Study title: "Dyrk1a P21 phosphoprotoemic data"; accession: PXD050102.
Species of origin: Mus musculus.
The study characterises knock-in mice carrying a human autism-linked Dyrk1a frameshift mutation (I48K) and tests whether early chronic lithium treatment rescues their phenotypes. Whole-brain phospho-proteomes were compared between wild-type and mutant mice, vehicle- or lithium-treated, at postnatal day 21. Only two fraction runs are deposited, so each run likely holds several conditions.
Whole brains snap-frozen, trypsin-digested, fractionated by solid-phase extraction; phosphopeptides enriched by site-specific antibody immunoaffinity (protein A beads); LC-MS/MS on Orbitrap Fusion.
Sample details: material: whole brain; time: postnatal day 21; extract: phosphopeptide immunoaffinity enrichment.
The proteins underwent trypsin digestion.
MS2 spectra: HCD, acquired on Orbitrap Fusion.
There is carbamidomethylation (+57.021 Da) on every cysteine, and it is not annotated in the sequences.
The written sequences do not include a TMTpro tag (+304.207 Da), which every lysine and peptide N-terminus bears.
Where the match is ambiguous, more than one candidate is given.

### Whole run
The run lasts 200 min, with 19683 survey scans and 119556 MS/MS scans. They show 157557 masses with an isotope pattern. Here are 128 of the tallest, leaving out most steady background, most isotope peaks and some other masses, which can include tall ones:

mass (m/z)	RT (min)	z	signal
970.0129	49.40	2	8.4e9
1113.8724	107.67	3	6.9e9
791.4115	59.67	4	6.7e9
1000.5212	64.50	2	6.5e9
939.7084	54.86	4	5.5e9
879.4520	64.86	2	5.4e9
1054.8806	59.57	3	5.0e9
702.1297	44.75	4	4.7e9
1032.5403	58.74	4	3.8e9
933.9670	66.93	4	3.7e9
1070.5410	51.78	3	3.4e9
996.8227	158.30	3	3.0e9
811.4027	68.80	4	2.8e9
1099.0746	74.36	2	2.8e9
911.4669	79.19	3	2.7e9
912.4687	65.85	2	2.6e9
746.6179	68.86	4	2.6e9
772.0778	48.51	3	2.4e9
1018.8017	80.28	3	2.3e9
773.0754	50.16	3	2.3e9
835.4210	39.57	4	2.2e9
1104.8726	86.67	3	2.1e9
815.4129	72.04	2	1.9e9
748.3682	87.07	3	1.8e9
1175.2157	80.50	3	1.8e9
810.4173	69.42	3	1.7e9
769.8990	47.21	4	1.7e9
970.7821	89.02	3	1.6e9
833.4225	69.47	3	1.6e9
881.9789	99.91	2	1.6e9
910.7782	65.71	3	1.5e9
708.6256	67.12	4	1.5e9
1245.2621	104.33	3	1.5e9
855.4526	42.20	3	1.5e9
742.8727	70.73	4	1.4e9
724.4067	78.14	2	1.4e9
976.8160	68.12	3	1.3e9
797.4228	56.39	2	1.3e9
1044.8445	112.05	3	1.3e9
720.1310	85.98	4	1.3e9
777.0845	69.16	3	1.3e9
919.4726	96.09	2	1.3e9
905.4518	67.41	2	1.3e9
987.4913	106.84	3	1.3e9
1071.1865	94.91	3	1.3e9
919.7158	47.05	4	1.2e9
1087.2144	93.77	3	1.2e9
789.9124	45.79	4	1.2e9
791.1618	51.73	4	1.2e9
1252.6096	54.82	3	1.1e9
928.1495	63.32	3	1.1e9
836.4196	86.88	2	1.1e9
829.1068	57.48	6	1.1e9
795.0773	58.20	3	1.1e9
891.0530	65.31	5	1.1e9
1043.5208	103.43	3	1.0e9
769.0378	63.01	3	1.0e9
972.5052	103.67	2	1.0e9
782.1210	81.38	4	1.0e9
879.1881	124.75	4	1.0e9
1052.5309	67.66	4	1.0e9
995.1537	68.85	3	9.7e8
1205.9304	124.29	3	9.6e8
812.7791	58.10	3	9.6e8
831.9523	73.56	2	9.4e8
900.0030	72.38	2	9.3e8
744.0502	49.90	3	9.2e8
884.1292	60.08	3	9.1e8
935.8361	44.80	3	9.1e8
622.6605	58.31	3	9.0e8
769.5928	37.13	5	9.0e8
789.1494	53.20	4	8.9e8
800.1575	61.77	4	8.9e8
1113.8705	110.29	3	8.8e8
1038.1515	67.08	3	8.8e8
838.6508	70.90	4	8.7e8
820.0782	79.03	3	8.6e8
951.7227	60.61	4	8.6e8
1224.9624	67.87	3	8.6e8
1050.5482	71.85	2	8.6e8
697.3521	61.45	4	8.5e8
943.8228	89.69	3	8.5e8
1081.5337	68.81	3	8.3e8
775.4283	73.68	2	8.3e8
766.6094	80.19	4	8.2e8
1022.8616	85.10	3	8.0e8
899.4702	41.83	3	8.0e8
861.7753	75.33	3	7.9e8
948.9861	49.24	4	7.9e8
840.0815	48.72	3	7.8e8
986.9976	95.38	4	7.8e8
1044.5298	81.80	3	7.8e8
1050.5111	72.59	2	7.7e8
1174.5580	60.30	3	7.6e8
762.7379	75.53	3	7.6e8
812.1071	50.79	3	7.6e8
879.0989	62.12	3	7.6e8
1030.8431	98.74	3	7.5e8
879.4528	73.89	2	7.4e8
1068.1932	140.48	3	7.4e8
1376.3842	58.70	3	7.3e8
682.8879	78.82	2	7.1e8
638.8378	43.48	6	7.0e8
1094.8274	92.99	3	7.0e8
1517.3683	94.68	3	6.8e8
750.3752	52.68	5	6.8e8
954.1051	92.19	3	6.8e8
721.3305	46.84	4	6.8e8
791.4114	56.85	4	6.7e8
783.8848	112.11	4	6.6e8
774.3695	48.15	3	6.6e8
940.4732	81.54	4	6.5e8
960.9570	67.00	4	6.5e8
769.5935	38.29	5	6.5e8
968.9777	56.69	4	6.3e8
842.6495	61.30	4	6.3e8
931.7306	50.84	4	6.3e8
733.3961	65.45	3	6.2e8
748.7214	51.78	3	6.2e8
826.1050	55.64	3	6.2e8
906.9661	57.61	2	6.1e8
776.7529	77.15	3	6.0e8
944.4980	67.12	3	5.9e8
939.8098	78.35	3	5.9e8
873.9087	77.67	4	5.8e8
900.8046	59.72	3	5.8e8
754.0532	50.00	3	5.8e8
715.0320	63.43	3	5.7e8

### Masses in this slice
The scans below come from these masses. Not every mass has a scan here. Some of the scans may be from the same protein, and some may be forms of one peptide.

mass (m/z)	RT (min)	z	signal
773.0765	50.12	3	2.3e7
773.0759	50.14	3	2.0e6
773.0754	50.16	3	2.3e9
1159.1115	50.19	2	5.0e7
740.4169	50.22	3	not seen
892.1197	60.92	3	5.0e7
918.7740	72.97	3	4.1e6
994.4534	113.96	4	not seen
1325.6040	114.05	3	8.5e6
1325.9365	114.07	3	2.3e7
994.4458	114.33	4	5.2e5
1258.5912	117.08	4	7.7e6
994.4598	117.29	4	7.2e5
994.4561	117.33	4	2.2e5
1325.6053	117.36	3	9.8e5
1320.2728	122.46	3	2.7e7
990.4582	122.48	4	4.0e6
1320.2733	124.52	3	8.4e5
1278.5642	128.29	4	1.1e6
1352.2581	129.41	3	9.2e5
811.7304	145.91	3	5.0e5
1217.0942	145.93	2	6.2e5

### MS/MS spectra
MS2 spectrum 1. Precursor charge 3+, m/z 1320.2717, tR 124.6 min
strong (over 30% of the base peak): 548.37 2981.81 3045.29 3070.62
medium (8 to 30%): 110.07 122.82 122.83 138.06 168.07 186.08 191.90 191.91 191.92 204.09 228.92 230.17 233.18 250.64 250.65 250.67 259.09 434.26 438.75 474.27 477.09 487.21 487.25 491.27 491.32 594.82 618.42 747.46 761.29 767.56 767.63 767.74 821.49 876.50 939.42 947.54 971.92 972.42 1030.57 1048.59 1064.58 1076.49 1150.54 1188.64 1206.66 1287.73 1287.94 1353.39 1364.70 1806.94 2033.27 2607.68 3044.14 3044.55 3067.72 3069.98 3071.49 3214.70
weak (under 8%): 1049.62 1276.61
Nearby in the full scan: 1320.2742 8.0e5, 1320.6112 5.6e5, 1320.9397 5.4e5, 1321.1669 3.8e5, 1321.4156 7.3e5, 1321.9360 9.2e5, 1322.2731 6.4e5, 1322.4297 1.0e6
Peak identities:
548.37  y2 +PK
821.49  y4 +CL
1064.58  y6 +QD
434.26  b1 +E
939.42  b6
1076.49  b7 +H
971.92  b15-H3PO4++
110.07  immonium H
972.42  b15-H3PO4++ isotope
Sequences that fit:
- ESESSDHPPMVS[Phospho]EEDISVGYSTFQDCLPK - fair
- ESESSDHPPMVSEEDISVGY[Phospho]STFQDCLPK - speculative
The fragments leave the site open.
Protein: Ankyrin-2 (Ank2, Q8C8R3), if the peptide is right

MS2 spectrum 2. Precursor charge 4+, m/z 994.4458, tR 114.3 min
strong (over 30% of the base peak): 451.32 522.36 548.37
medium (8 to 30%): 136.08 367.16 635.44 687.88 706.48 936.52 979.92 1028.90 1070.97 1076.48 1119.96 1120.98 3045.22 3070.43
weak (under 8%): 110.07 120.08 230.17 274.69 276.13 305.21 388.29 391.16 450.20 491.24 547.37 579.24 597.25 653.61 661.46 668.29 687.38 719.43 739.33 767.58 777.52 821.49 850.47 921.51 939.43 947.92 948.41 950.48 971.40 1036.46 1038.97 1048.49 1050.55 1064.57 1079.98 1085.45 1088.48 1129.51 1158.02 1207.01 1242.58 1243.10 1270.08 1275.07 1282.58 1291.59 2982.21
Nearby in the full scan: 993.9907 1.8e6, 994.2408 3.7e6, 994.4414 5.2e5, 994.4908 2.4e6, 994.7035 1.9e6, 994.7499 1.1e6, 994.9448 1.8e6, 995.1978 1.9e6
Peak identities:
451.32  y1 +K
548.37  y2 +P
274.69  y2++
661.46  y3 +L
821.49  y4 +C
936.52  y5 +D
1064.57  y6 +Q
939.43  b6
1076.48  b7 +H
971.40  b14++
1028.90  b15++ +D
1085.45  b16++ +I
1207.01  b19++ +SVG
979.92  b15-H3PO4++
1036.46  b16-H3PO4++
1079.98  b17-H3PO4++
1119.96  b17-H2O++
1129.51  b18-H3PO4++
1158.02  b19-H3PO4++
1048.49  a7
276.13  internal-FQ
391.16  internal-FQD
110.07  immonium H
120.08  immonium F
136.08  immonium Y
305.21  tag ion
Sequences that fit:
- ESESSDHPPM[Oxidation]VS[Phospho]EEDISVGYSTFQDCLPK - firm
Protein: Ankyrin-2 (Ank2, Q8C8R3)

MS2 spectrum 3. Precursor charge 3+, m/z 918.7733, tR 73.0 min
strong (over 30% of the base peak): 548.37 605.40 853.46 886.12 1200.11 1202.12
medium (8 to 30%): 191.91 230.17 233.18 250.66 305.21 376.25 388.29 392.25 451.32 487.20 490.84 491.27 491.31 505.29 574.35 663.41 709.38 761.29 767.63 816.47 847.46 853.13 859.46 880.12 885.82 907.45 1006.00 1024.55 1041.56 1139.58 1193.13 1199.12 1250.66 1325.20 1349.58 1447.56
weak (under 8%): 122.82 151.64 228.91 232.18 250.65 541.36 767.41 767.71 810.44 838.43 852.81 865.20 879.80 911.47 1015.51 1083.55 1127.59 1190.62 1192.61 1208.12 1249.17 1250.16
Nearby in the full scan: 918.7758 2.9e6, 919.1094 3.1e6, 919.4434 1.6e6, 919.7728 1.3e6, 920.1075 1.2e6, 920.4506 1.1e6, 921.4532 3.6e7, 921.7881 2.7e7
Peak identities:
451.32  y1 +K
548.37  y2 +P
490.84  y3++ +K
541.36  y4++ +T
605.40  y6++ +GA
376.25  b1 +A
505.29  b2 +E
709.38  b4 +GF
838.43  b5 +E
907.45  b6-H3PO4
1447.56  b10-H3PO4
810.44  a5
886.12  parent-H3PO4+++
305.21  tag ion
Sequences that fit:
- AEGFES[Phospho]ES[Phospho]EDGATKPK - firm
Protein: Ankyrin-2 (Ank2, Q8C8R3)

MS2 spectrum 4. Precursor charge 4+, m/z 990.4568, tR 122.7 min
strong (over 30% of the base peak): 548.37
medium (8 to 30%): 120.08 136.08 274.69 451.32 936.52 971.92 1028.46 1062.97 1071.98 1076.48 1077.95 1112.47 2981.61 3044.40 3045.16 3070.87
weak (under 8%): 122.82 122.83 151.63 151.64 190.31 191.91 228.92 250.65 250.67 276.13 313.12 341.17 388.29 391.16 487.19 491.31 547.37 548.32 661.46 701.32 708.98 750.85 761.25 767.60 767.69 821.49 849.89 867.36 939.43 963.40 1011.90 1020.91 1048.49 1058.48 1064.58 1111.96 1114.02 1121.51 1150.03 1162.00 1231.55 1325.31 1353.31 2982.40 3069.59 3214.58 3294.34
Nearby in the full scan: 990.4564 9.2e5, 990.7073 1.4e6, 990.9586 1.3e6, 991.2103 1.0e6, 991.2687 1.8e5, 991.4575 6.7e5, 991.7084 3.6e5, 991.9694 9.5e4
Against scan 2, the neutral mass is about 15.96 Da lighter. Shared peaks include that scan's b7, y1, y2, y2++, y3, y4, y5 and y6. Moved by the same mass, divided by the ion's charge: that scan's b14++ to 963.40, b15++ to 1020.91.
Peak identities:
451.32  y1 +K
548.37  y2 +P
274.69  y2++
661.46  y3 +L
821.49  y4 +C
936.52  y5 +D
1064.58  y6 +Q
939.43  b6
1076.48  b7 +H
701.32  b10++ +PPM
750.85  b11++ +V
963.40  b14++ +S[Phospho]EE
1020.91  b15++ +D
1058.48  b7-H2O
849.89  b13-H3PO4++
971.92  b15-H3PO4++
1011.90  b15-H2O++
1028.46  b16-H3PO4++
1071.98  b17-H3PO4++
1111.96  b17-H2O++
1121.51  b18-H3PO4++
1150.03  b19-H3PO4++
1231.55  b20-H3PO4++
1048.49  a7
276.13  internal-FQ
391.16  internal-FQD
120.08  immonium F
136.08  immonium Y
Sequences that fit:
- ESESSDHPPMVS[Phospho]EEDISVGYSTFQDCLPK - firm
Protein: Ankyrin-2 (Ank2, Q8C8R3)

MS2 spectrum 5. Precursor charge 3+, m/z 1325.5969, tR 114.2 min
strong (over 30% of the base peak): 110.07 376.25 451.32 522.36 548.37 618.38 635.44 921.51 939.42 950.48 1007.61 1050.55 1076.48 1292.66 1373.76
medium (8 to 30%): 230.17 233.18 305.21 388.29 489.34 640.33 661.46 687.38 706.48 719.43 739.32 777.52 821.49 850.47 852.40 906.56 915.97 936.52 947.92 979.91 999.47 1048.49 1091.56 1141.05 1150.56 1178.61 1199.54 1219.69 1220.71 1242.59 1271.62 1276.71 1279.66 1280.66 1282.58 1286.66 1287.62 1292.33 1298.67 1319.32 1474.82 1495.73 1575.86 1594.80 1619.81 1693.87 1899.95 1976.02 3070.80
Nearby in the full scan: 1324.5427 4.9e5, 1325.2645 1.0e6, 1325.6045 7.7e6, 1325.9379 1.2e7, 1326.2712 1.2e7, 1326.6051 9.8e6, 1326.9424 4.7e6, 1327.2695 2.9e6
Same neutral mass as scan 2, at another charge and at about the same time. Recurring here: that scan's b6, b7, y1, y2, y3, y4 and y5.
Peak identities:
451.32  y1 +K
548.37  y2 +P
661.46  y3 +L
821.49  y4 +C
936.52  y5 +D
1619.81  y11
939.42  b6
1076.48  b7 +H
979.91  b15-H3PO4++
1048.49  a7
110.07  immonium H
305.21  tag ion
Sequences that fit:
- ESESSDHPPM[Oxidation]VS[Phospho]EEDISVGYSTFQDCLPK - fair
Protein: Ankyrin-2 (Ank2, Q8C8R3), if the peptide is right

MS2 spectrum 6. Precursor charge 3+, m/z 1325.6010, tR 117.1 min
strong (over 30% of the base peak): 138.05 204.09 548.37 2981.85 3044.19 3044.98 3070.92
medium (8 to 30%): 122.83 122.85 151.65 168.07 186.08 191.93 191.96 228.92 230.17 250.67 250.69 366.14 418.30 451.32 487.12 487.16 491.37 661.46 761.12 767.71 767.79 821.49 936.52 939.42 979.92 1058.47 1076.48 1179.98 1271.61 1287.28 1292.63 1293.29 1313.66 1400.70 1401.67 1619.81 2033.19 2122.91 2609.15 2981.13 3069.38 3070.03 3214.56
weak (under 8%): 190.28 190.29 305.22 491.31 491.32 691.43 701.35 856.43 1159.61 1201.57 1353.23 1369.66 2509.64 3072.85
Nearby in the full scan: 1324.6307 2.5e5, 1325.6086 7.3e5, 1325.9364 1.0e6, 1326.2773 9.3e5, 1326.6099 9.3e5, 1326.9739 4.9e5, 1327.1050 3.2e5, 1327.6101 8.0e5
The same neutral mass as scan 2, at another charge, but 3 min later. The peaks in common include scan 2's b6, b7, y1, y2, y3, y4 and y5.
Peak identities:
451.32  y1 +K
548.37  y2 +P
661.46  y3 +L
821.49  y4 +C
936.52  y5 +D
1619.81  y11
939.42  b6
1076.48  b7 +H
1058.47  b7-H2O
979.92  b15-H3PO4++
305.22  tag ion
Sequences that fit:
- ESESSDHPPM[Oxidation]VS[Phospho]EEDISVGYSTFQDCLPK - good
Protein: Ankyrin-2 (Ank2, Q8C8R3)

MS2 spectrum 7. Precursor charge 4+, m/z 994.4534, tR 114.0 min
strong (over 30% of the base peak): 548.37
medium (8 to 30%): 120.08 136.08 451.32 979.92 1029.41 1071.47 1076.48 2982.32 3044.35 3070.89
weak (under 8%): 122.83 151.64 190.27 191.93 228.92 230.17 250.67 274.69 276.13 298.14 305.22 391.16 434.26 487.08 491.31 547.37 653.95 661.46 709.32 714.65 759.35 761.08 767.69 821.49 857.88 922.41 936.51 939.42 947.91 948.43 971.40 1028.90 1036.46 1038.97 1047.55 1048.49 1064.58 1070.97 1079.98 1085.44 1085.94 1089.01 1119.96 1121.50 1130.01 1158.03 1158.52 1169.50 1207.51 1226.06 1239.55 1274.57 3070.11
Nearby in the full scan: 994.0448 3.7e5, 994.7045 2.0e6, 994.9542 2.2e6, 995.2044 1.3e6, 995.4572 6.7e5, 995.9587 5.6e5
Same neutral mass as scan 6, at another charge, but 3 min earlier. The peaks in common include scan 6's b6, b7, y1, y2, y3, y4 and y5.
Peak identities:
451.32  y1 +K
548.37  y2 +P
274.69  y2++
661.46  y3 +L
821.49  y4 +C
936.51  y5 +D
1064.58  y6 +Q
434.26  b1 +E
939.42  b6
1076.48  b7 +H
709.32  b10++ +PPM[Oxidation]
971.40  b14++
1028.90  b15++ +D
1085.44  b16++ +I
1047.55  y6-NH3
857.88  b13-H3PO4++
922.41  b14-H3PO4++
979.92  b15-H3PO4++
1036.46  b16-H3PO4++
1079.98  b17-H3PO4++
1119.96  b17-H2O++
1169.50  b18-H2O++
1158.03  b19-H3PO4++
1239.55  b20-H3PO4++
1048.49  a7
276.13  internal-FQ
391.16  internal-FQD
120.08  immonium F
136.08  immonium Y
305.22  tag ion
1029.41  b15++ isotope
1085.94  b16++ isotope
1158.52  b19-H3PO4++ isotope
Sequences that fit:
- ESESSDHPPM[Oxidation]VS[Phospho]EEDISVGYSTFQDCLPK - firm
Protein: Ankyrin-2 (Ank2, Q8C8R3)

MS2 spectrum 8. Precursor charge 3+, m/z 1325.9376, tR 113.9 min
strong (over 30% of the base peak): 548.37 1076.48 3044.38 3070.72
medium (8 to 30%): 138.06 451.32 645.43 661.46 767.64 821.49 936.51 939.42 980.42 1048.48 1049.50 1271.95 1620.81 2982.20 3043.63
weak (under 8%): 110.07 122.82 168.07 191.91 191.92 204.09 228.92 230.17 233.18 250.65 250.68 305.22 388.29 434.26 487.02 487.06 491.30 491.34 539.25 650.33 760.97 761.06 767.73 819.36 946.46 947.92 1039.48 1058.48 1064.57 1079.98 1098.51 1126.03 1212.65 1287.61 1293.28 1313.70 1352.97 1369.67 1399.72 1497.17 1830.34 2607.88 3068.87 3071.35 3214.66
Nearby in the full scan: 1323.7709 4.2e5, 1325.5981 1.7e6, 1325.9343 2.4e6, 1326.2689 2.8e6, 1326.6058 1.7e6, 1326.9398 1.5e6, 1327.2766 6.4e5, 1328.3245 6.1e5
Peak identities:
451.32  y1 +K
548.37  y2 +P
661.46  y3 +L
821.49  y4 +C
936.51  y5 +D
1064.57  y6 +Q
1399.72  y9 +STF
434.26  b1 +E
650.33  b3 +SE
939.42  b6 +SSD
1076.48  b7 +H
1058.48  b7-H2O
1079.98  b17-H3PO4++
1048.48  a7
110.07  immonium H
305.22  tag ion
Sequences that fit:
- ESESSDHPPM[Oxidation]VS[Phospho]EEDISVGYSTFQDCLPK as its M+1 isotope - tentative
- ESESSDHPPM[Oxidation]VSEEDIS[Phospho]VGYSTFQDCLPK as its M+1 isotope - speculative
- ESESSDHPPM[Oxidation]VSEEDISVGY[Phospho]STFQDCLPK as its M+1 isotope - speculative
The fragments leave the site open.
Protein: Ankyrin-2 (Ank2, Q8C8R3)

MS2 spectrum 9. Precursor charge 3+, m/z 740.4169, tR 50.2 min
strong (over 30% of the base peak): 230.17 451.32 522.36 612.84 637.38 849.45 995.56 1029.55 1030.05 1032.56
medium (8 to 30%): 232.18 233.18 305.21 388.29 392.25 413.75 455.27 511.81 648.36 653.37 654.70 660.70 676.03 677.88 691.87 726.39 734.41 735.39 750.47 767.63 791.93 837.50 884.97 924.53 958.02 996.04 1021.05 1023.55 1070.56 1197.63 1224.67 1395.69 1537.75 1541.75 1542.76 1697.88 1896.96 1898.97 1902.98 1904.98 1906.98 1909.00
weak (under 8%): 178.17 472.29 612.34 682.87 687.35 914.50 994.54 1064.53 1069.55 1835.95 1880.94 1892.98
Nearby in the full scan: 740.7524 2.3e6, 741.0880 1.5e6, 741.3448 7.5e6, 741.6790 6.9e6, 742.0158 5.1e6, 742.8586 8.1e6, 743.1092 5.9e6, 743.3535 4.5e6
Peak identities:
451.32  y1 +K
522.36  y2 +A
637.38  y3 +D
750.47  y4 +L
837.50  y5 +S
924.53  y6 +S
995.56  y7 +A
1197.63  y9 +SD
1395.69  y11 +S[Dehydrated]E
914.50  y12++ +K
392.25  b1 +S
511.81  b4++ +KS[Dehydrated]E
1224.67  b6 +SD
612.84  b6++
648.36  b7++ +A
691.87  b8++ +S
735.39  b9++ +S
791.93  b10++ +L
1697.88  b11 +D
849.45  b11++
884.97  b12++ +A
682.87  b8-H2O++
726.39  b9-H2O++
734.41  parent-H2O+++
305.21  tag ion
Sequences that fit:
- SKS[Dehydrated]ESDASSLDAK - fair
- SKSE[Dehydrated]SDASSLDAK - speculative
The fragments leave the site open.
Protein: Ankyrin-2 (Ank2, Q8C8R3)

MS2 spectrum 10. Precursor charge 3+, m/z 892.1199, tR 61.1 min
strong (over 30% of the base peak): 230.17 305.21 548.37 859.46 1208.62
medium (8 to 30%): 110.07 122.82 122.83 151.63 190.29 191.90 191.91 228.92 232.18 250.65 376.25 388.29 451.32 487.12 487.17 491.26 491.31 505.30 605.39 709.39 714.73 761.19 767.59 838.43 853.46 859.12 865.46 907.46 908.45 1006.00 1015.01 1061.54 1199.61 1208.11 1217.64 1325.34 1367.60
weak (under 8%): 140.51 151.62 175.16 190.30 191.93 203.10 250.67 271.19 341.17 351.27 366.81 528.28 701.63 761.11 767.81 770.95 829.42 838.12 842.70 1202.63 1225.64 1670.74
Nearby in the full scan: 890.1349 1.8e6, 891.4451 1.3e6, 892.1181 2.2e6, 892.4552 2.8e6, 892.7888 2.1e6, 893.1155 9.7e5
Relative to scan 3, this peptide measures about 79.96 Da lighter. The peaks in common include that scan's b1, b2, b4, b5, y1, y2 and y6++.
Peak identities:
451.32  y1 +K
548.37  y2 +P
605.39  y6++
770.95  y9++ +SED
376.25  b1 +A
505.30  b2 +E
709.39  b4 +GF
838.43  b5 +E
907.46  b6-H3PO4
1367.60  b10-H3PO4
1015.01  b14-H3PO4++
859.46  parent-H3PO4+++
305.21  tag ion
Sequences that fit:
- AEGFES[Phospho]ESEDGATKPK - good
- AEGFESES[Phospho]EDGATKPK - speculative
The fragments leave the site open.
Protein: Ankyrin-2 (Ank2, Q8C8R3)

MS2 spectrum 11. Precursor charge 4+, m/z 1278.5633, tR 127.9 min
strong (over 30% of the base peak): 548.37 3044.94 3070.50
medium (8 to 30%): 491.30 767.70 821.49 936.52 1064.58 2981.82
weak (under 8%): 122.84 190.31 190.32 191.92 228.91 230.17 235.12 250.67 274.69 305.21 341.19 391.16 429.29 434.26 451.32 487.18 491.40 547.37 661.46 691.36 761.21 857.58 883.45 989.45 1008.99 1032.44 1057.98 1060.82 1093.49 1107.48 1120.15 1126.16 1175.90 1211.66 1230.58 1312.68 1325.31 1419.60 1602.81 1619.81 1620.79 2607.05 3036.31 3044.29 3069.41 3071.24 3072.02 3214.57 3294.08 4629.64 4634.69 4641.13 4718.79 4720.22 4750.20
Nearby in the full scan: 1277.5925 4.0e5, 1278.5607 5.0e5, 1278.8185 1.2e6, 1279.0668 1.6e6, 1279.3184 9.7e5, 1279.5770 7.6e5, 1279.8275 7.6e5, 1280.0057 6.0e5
Peak identities:
451.32  y1 +K
548.37  y2 +P
274.69  y2++
661.46  y3 +L
821.49  y4 +C
936.52  y5 +D
1064.58  y6 +Q
1211.66  y7 +F
1312.68  y8 +T
1619.81  y11 +GYS
434.26  b1 +E
691.36  b3 +QE
1008.99  y15-NH3++
989.45  b12-H3PO4++
1057.98  b13-H3PO4++
235.12  internal-HP
391.16  internal-FQD
305.21  tag ion
Sequences that fit:
- EQEASKES[Phospho]ES[Phospho]SDHPPM[Oxidation]VS[Phospho]EEDISVGYSTFQDCLPK - speculative
- EQEAS[Phospho]KES[Phospho]ESSDHPPM[Oxidation]VS[Phospho]EEDISVGYSTFQDCLPK - speculative
- EQEASKES[Phospho]ESS[Phospho]DHPPM[Oxidation]VS[Phospho]EEDISVGYSTFQDCLPK - speculative
- EQEAS[Phospho]KESES[Phospho]SDHPPM[Oxidation]VS[Phospho]EEDISVGYSTFQDCLPK - speculative
The fragments leave the site open.
Protein: Ankyrin-2 (Ank2, Q8C8R3), if the peptide is right

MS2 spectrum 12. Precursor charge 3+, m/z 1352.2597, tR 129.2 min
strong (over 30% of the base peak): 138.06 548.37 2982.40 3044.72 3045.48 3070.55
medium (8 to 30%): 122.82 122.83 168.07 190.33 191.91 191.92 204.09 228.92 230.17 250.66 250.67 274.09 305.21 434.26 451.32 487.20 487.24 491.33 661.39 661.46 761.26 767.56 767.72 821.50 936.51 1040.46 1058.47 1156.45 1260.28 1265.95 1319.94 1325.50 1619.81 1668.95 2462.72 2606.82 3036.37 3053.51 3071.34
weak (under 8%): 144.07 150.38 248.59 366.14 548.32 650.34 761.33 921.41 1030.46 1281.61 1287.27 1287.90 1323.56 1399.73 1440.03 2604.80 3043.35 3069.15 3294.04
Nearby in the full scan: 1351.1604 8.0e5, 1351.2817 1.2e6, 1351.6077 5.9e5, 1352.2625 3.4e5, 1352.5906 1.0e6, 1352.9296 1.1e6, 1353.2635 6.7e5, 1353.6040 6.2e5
Peak identities:
451.32  y1 +K
548.37  y2 +P
661.46  y3 +L
821.50  y4 +C
936.51  y5 +D
1399.73  y9
1619.81  y11 +GY
3036.37  y23
434.26  b1 +E
650.34  b3 +SE
1156.45  b7
921.41  b6-H3PO4
1058.47  b7-H3PO4
487.20  internal-EEDI
305.21  tag ion
Sequences that fit:
- ESESS[Phospho]DHPPM[Oxidation]VS[Phospho]EEDISVGYSTFQDCLPK - speculative
- ESESS[Phospho]DHPPM[Oxidation]VSEEDIS[Phospho]VGYSTFQDCLPK - speculative
- ESES[Phospho]SDHPPM[Oxidation]VS[Phospho]EEDISVGYSTFQDCLPK - speculative
- ESES[Phospho]SDHPPM[Oxidation]VSEEDIS[Phospho]VGYSTFQDCLPK - speculative
The fragments leave the site open.
Protein: Ankyrin-2 (Ank2, Q8C8R3)

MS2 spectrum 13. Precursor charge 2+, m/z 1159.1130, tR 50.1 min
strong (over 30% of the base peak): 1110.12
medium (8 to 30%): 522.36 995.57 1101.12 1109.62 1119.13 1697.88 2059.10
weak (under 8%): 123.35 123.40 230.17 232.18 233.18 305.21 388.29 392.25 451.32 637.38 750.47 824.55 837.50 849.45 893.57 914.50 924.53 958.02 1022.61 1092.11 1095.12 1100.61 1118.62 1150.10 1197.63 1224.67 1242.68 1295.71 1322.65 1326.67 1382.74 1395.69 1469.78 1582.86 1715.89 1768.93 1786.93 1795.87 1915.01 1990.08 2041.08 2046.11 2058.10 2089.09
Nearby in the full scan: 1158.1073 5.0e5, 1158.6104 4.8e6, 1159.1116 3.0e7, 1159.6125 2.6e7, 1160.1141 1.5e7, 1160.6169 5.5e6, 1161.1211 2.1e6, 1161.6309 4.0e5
Peak identities:
451.32  y1 +K
522.36  y2 +A
637.38  y3 +D
750.47  y4 +L
837.50  y5 +S
924.53  y6 +S
995.57  y7 +A
1197.63  y9 +SD
1326.67  y10 +E
392.25  b1 +S
824.55  b2 +K
1322.65  b6
1795.87  b11
1395.69  y11-H3PO4
914.50  y12-H3PO4++
893.57  b3-H3PO4
1022.61  b4-H3PO4
1224.67  b6-H3PO4
1295.71  b7-H3PO4
1382.74  b8-H3PO4
1469.78  b9-H3PO4
1582.86  b10-H3PO4
1697.88  b11-H3PO4
849.45  b11-H3PO4++
1768.93  b12-H3PO4
1110.12  parent-H3PO4++
1150.10  parent-H2O++
305.21  tag ion
Sequences that fit:
- SKS[Phospho]ESDASSLDAK - firm
Protein: Ankyrin-2 (Ank2, Q8C8R3)

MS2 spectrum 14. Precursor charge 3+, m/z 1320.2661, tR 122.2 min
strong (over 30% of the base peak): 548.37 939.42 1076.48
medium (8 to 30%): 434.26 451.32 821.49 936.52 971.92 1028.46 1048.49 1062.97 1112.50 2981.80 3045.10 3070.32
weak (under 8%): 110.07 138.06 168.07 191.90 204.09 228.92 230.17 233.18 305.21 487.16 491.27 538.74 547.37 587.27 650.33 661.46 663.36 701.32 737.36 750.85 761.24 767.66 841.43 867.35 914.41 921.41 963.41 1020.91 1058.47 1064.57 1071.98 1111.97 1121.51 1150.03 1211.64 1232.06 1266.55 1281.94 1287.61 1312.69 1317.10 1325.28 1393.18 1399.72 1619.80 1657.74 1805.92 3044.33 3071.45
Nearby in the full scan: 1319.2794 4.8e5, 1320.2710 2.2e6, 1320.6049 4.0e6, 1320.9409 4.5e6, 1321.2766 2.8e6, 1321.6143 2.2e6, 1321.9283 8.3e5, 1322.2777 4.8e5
Same neutral mass as scan 4, in a different charge state. The peaks in common include scan 4's b11++, b15++, y1, y2, y3, y4, y5 and y6.
Peak identities:
451.32  y1 +K
548.37  y2 +P
661.46  y3 +L
821.49  y4 +C
936.52  y5 +D
1064.57  y6 +Q
1211.64  y7 +F
1312.69  y8 +T
1399.72  y9 +S
1619.80  y11 +GY
1805.92  y13 +SV
434.26  b1 +E
650.33  b3 +SE
737.36  b4 +S
939.42  b6 +SD
1076.48  b7 +H
538.74  b7++
587.27  b8++ +P
701.32  b10++ +PM
750.85  b11++ +V
1020.91  b15++
1393.18  y22-H3PO4++
921.41  b6-H2O
1058.47  b7-H2O
914.41  b14-H3PO4++
971.92  b15-H3PO4++
1028.46  b16-H3PO4++
1071.98  b17-H3PO4++
1111.97  b17-H2O++
1121.51  b18-H3PO4++
1150.03  b19-H3PO4++
1048.49  a7
1287.61  parent-H3PO4+++
110.07  immonium H
305.21  tag ion
Sequences that fit:
- ESESSDHPPMVS[Phospho]EEDISVGYSTFQDCLPK - firm
Protein: Ankyrin-2 (Ank2, Q8C8R3)

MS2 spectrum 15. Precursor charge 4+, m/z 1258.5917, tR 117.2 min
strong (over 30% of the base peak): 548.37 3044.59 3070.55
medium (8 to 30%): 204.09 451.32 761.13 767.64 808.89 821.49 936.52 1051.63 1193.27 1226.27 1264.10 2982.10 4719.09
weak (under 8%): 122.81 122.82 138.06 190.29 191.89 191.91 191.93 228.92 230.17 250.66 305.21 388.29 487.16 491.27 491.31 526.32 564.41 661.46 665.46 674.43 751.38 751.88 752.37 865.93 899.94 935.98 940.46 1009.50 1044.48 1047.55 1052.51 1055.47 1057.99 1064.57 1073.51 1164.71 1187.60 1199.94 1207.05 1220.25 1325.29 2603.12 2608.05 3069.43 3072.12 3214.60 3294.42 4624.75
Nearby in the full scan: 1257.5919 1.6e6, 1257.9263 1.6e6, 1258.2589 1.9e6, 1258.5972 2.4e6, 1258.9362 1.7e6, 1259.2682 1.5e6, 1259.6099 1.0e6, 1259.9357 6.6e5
Peak identities:
451.32  y1 +K
548.37  y2 +P
661.46  y3 +L
821.49  y4 +C
936.52  y5 +D
1064.57  y6 +Q
1047.55  y6-NH3
1057.99  b13-H3PO4++
305.21  tag ion
Sequences that fit:
- EQEASKES[Phospho]ESS[Phospho]DHPPM[Oxidation]VSEEDISVGYSTFQDCLPK - speculative
- EQEASKES[Phospho]ES[Phospho]SDHPPM[Oxidation]VSEEDISVGYSTFQDCLPK - speculative
- EQEASKESES[Phospho]S[Phospho]DHPPM[Oxidation]VSEEDISVGYSTFQDCLPK - speculative
- EQEAS[Phospho]KES[Phospho]ESSDHPPM[Oxidation]VSEEDISVGYSTFQDCLPK - speculative
The fragments leave the site open.
Protein: Ankyrin-2 (Ank2, Q8C8R3), if the peptide is right

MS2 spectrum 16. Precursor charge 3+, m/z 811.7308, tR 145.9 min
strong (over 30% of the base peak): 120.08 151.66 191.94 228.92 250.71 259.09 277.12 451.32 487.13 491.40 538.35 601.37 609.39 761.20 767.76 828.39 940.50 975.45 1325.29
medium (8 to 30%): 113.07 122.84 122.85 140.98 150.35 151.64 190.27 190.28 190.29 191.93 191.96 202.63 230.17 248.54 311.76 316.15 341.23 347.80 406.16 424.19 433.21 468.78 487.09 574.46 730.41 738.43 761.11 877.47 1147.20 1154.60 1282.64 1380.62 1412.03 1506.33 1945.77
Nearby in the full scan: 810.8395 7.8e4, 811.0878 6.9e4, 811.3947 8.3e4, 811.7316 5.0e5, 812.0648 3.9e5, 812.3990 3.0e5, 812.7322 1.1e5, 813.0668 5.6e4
Peak identities:
451.32  y1 +K
538.35  y2 +S
609.39  y3 +A
738.43  y4 +E
940.50  y6 +SD
828.39  b4
975.45  b5 +F
1380.62  b8 +FEE
601.37  b3-H3PO4
730.41  b4-H3PO4
877.47  b5-H3PO4
1282.64  b8-H3PO4
316.15  internal-ISD
406.16  internal-FEE
424.19  internal-EFF
120.08  immonium F
Sequences that fit:
- NS[Phospho]IEFFEEISDEASK - firm
Protein: Ankyrin-2 (Ank2, Q8C8R3)

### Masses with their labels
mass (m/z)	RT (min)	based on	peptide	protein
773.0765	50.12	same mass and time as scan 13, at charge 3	SKS[Phospho]ESDASSLDAK	Ank2
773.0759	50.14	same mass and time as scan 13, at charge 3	SKS[Phospho]ESDASSLDAK	Ank2
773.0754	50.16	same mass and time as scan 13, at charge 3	SKS[Phospho]ESDASSLDAK	Ank2
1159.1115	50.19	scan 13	SKS[Phospho]ESDASSLDAK	Ank2
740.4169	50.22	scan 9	SKS[Dehydrated]ESDASSLDAK (site uncertain)	Ank2
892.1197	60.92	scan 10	AEGFES[Phospho]ESEDGATKPK (site uncertain)	Ank2
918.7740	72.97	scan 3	AEGFES[Phospho]ES[Phospho]EDGATKPK	Ank2
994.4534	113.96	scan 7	ESESSDHPPM[Oxidation]VS[Phospho]EEDISVGYSTFQDCLPK	Ank2
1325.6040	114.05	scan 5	ESESSDHPPM[Oxidation]VS[Phospho]EEDISVGYSTFQDCLPK (uncertain)	Ank2, if the peptide is right
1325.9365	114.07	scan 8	ESESSDHPPM[Oxidation]VS[Phospho]EEDISVGYSTFQDCLPK as its M+1 isotope (site uncertain)	Ank2
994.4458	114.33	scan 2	ESESSDHPPM[Oxidation]VS[Phospho]EEDISVGYSTFQDCLPK	Ank2
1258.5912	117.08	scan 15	EQEASKES[Phospho]ESS[Phospho]DHPPM[Oxidation]VSEEDISVGYSTFQDCLPK (only a guess)	Ank2, if the peptide is right
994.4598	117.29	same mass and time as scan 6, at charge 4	ESESSDHPPM[Oxidation]VS[Phospho]EEDISVGYSTFQDCLPK	Ank2
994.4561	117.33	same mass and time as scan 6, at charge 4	ESESSDHPPM[Oxidation]VS[Phospho]EEDISVGYSTFQDCLPK	Ank2
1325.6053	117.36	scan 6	ESESSDHPPM[Oxidation]VS[Phospho]EEDISVGYSTFQDCLPK	Ank2
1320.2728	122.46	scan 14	ESESSDHPPMVS[Phospho]EEDISVGYSTFQDCLPK	Ank2
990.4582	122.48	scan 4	ESESSDHPPMVS[Phospho]EEDISVGYSTFQDCLPK	Ank2
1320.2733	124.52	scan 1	ESESSDHPPMVS[Phospho]EEDISVGYSTFQDCLPK (uncertain)	Ank2, if the peptide is right
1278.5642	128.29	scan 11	EQEASKES[Phospho]ES[Phospho]SDHPPM[Oxidation]VS[Phospho]EEDISVGYSTFQDCLPK (only a guess)	Ank2, if the peptide is right
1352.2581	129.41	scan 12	ESESS[Phospho]DHPPM[Oxidation]VS[Phospho]EEDISVGYSTFQDCLPK (site uncertain)	Ank2
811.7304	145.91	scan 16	NS[Phospho]IEFFEEISDEASK	Ank2
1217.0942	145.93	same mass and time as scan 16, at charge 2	NS[Phospho]IEFFEEISDEASK	Ank2

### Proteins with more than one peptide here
- Scans 2, 3, 4, 6, 7, 8, 9, 10, 12, 13, 14 and 16: 4 peptides of Ankyrin-2 (Ank2, Q8C8R3). These scans cover residues 3341-3353, 3374-3389, 3426-3440 and 3653-3681 of its 3898 residues. Scans 1, 5, 11 and 15 may belong here too.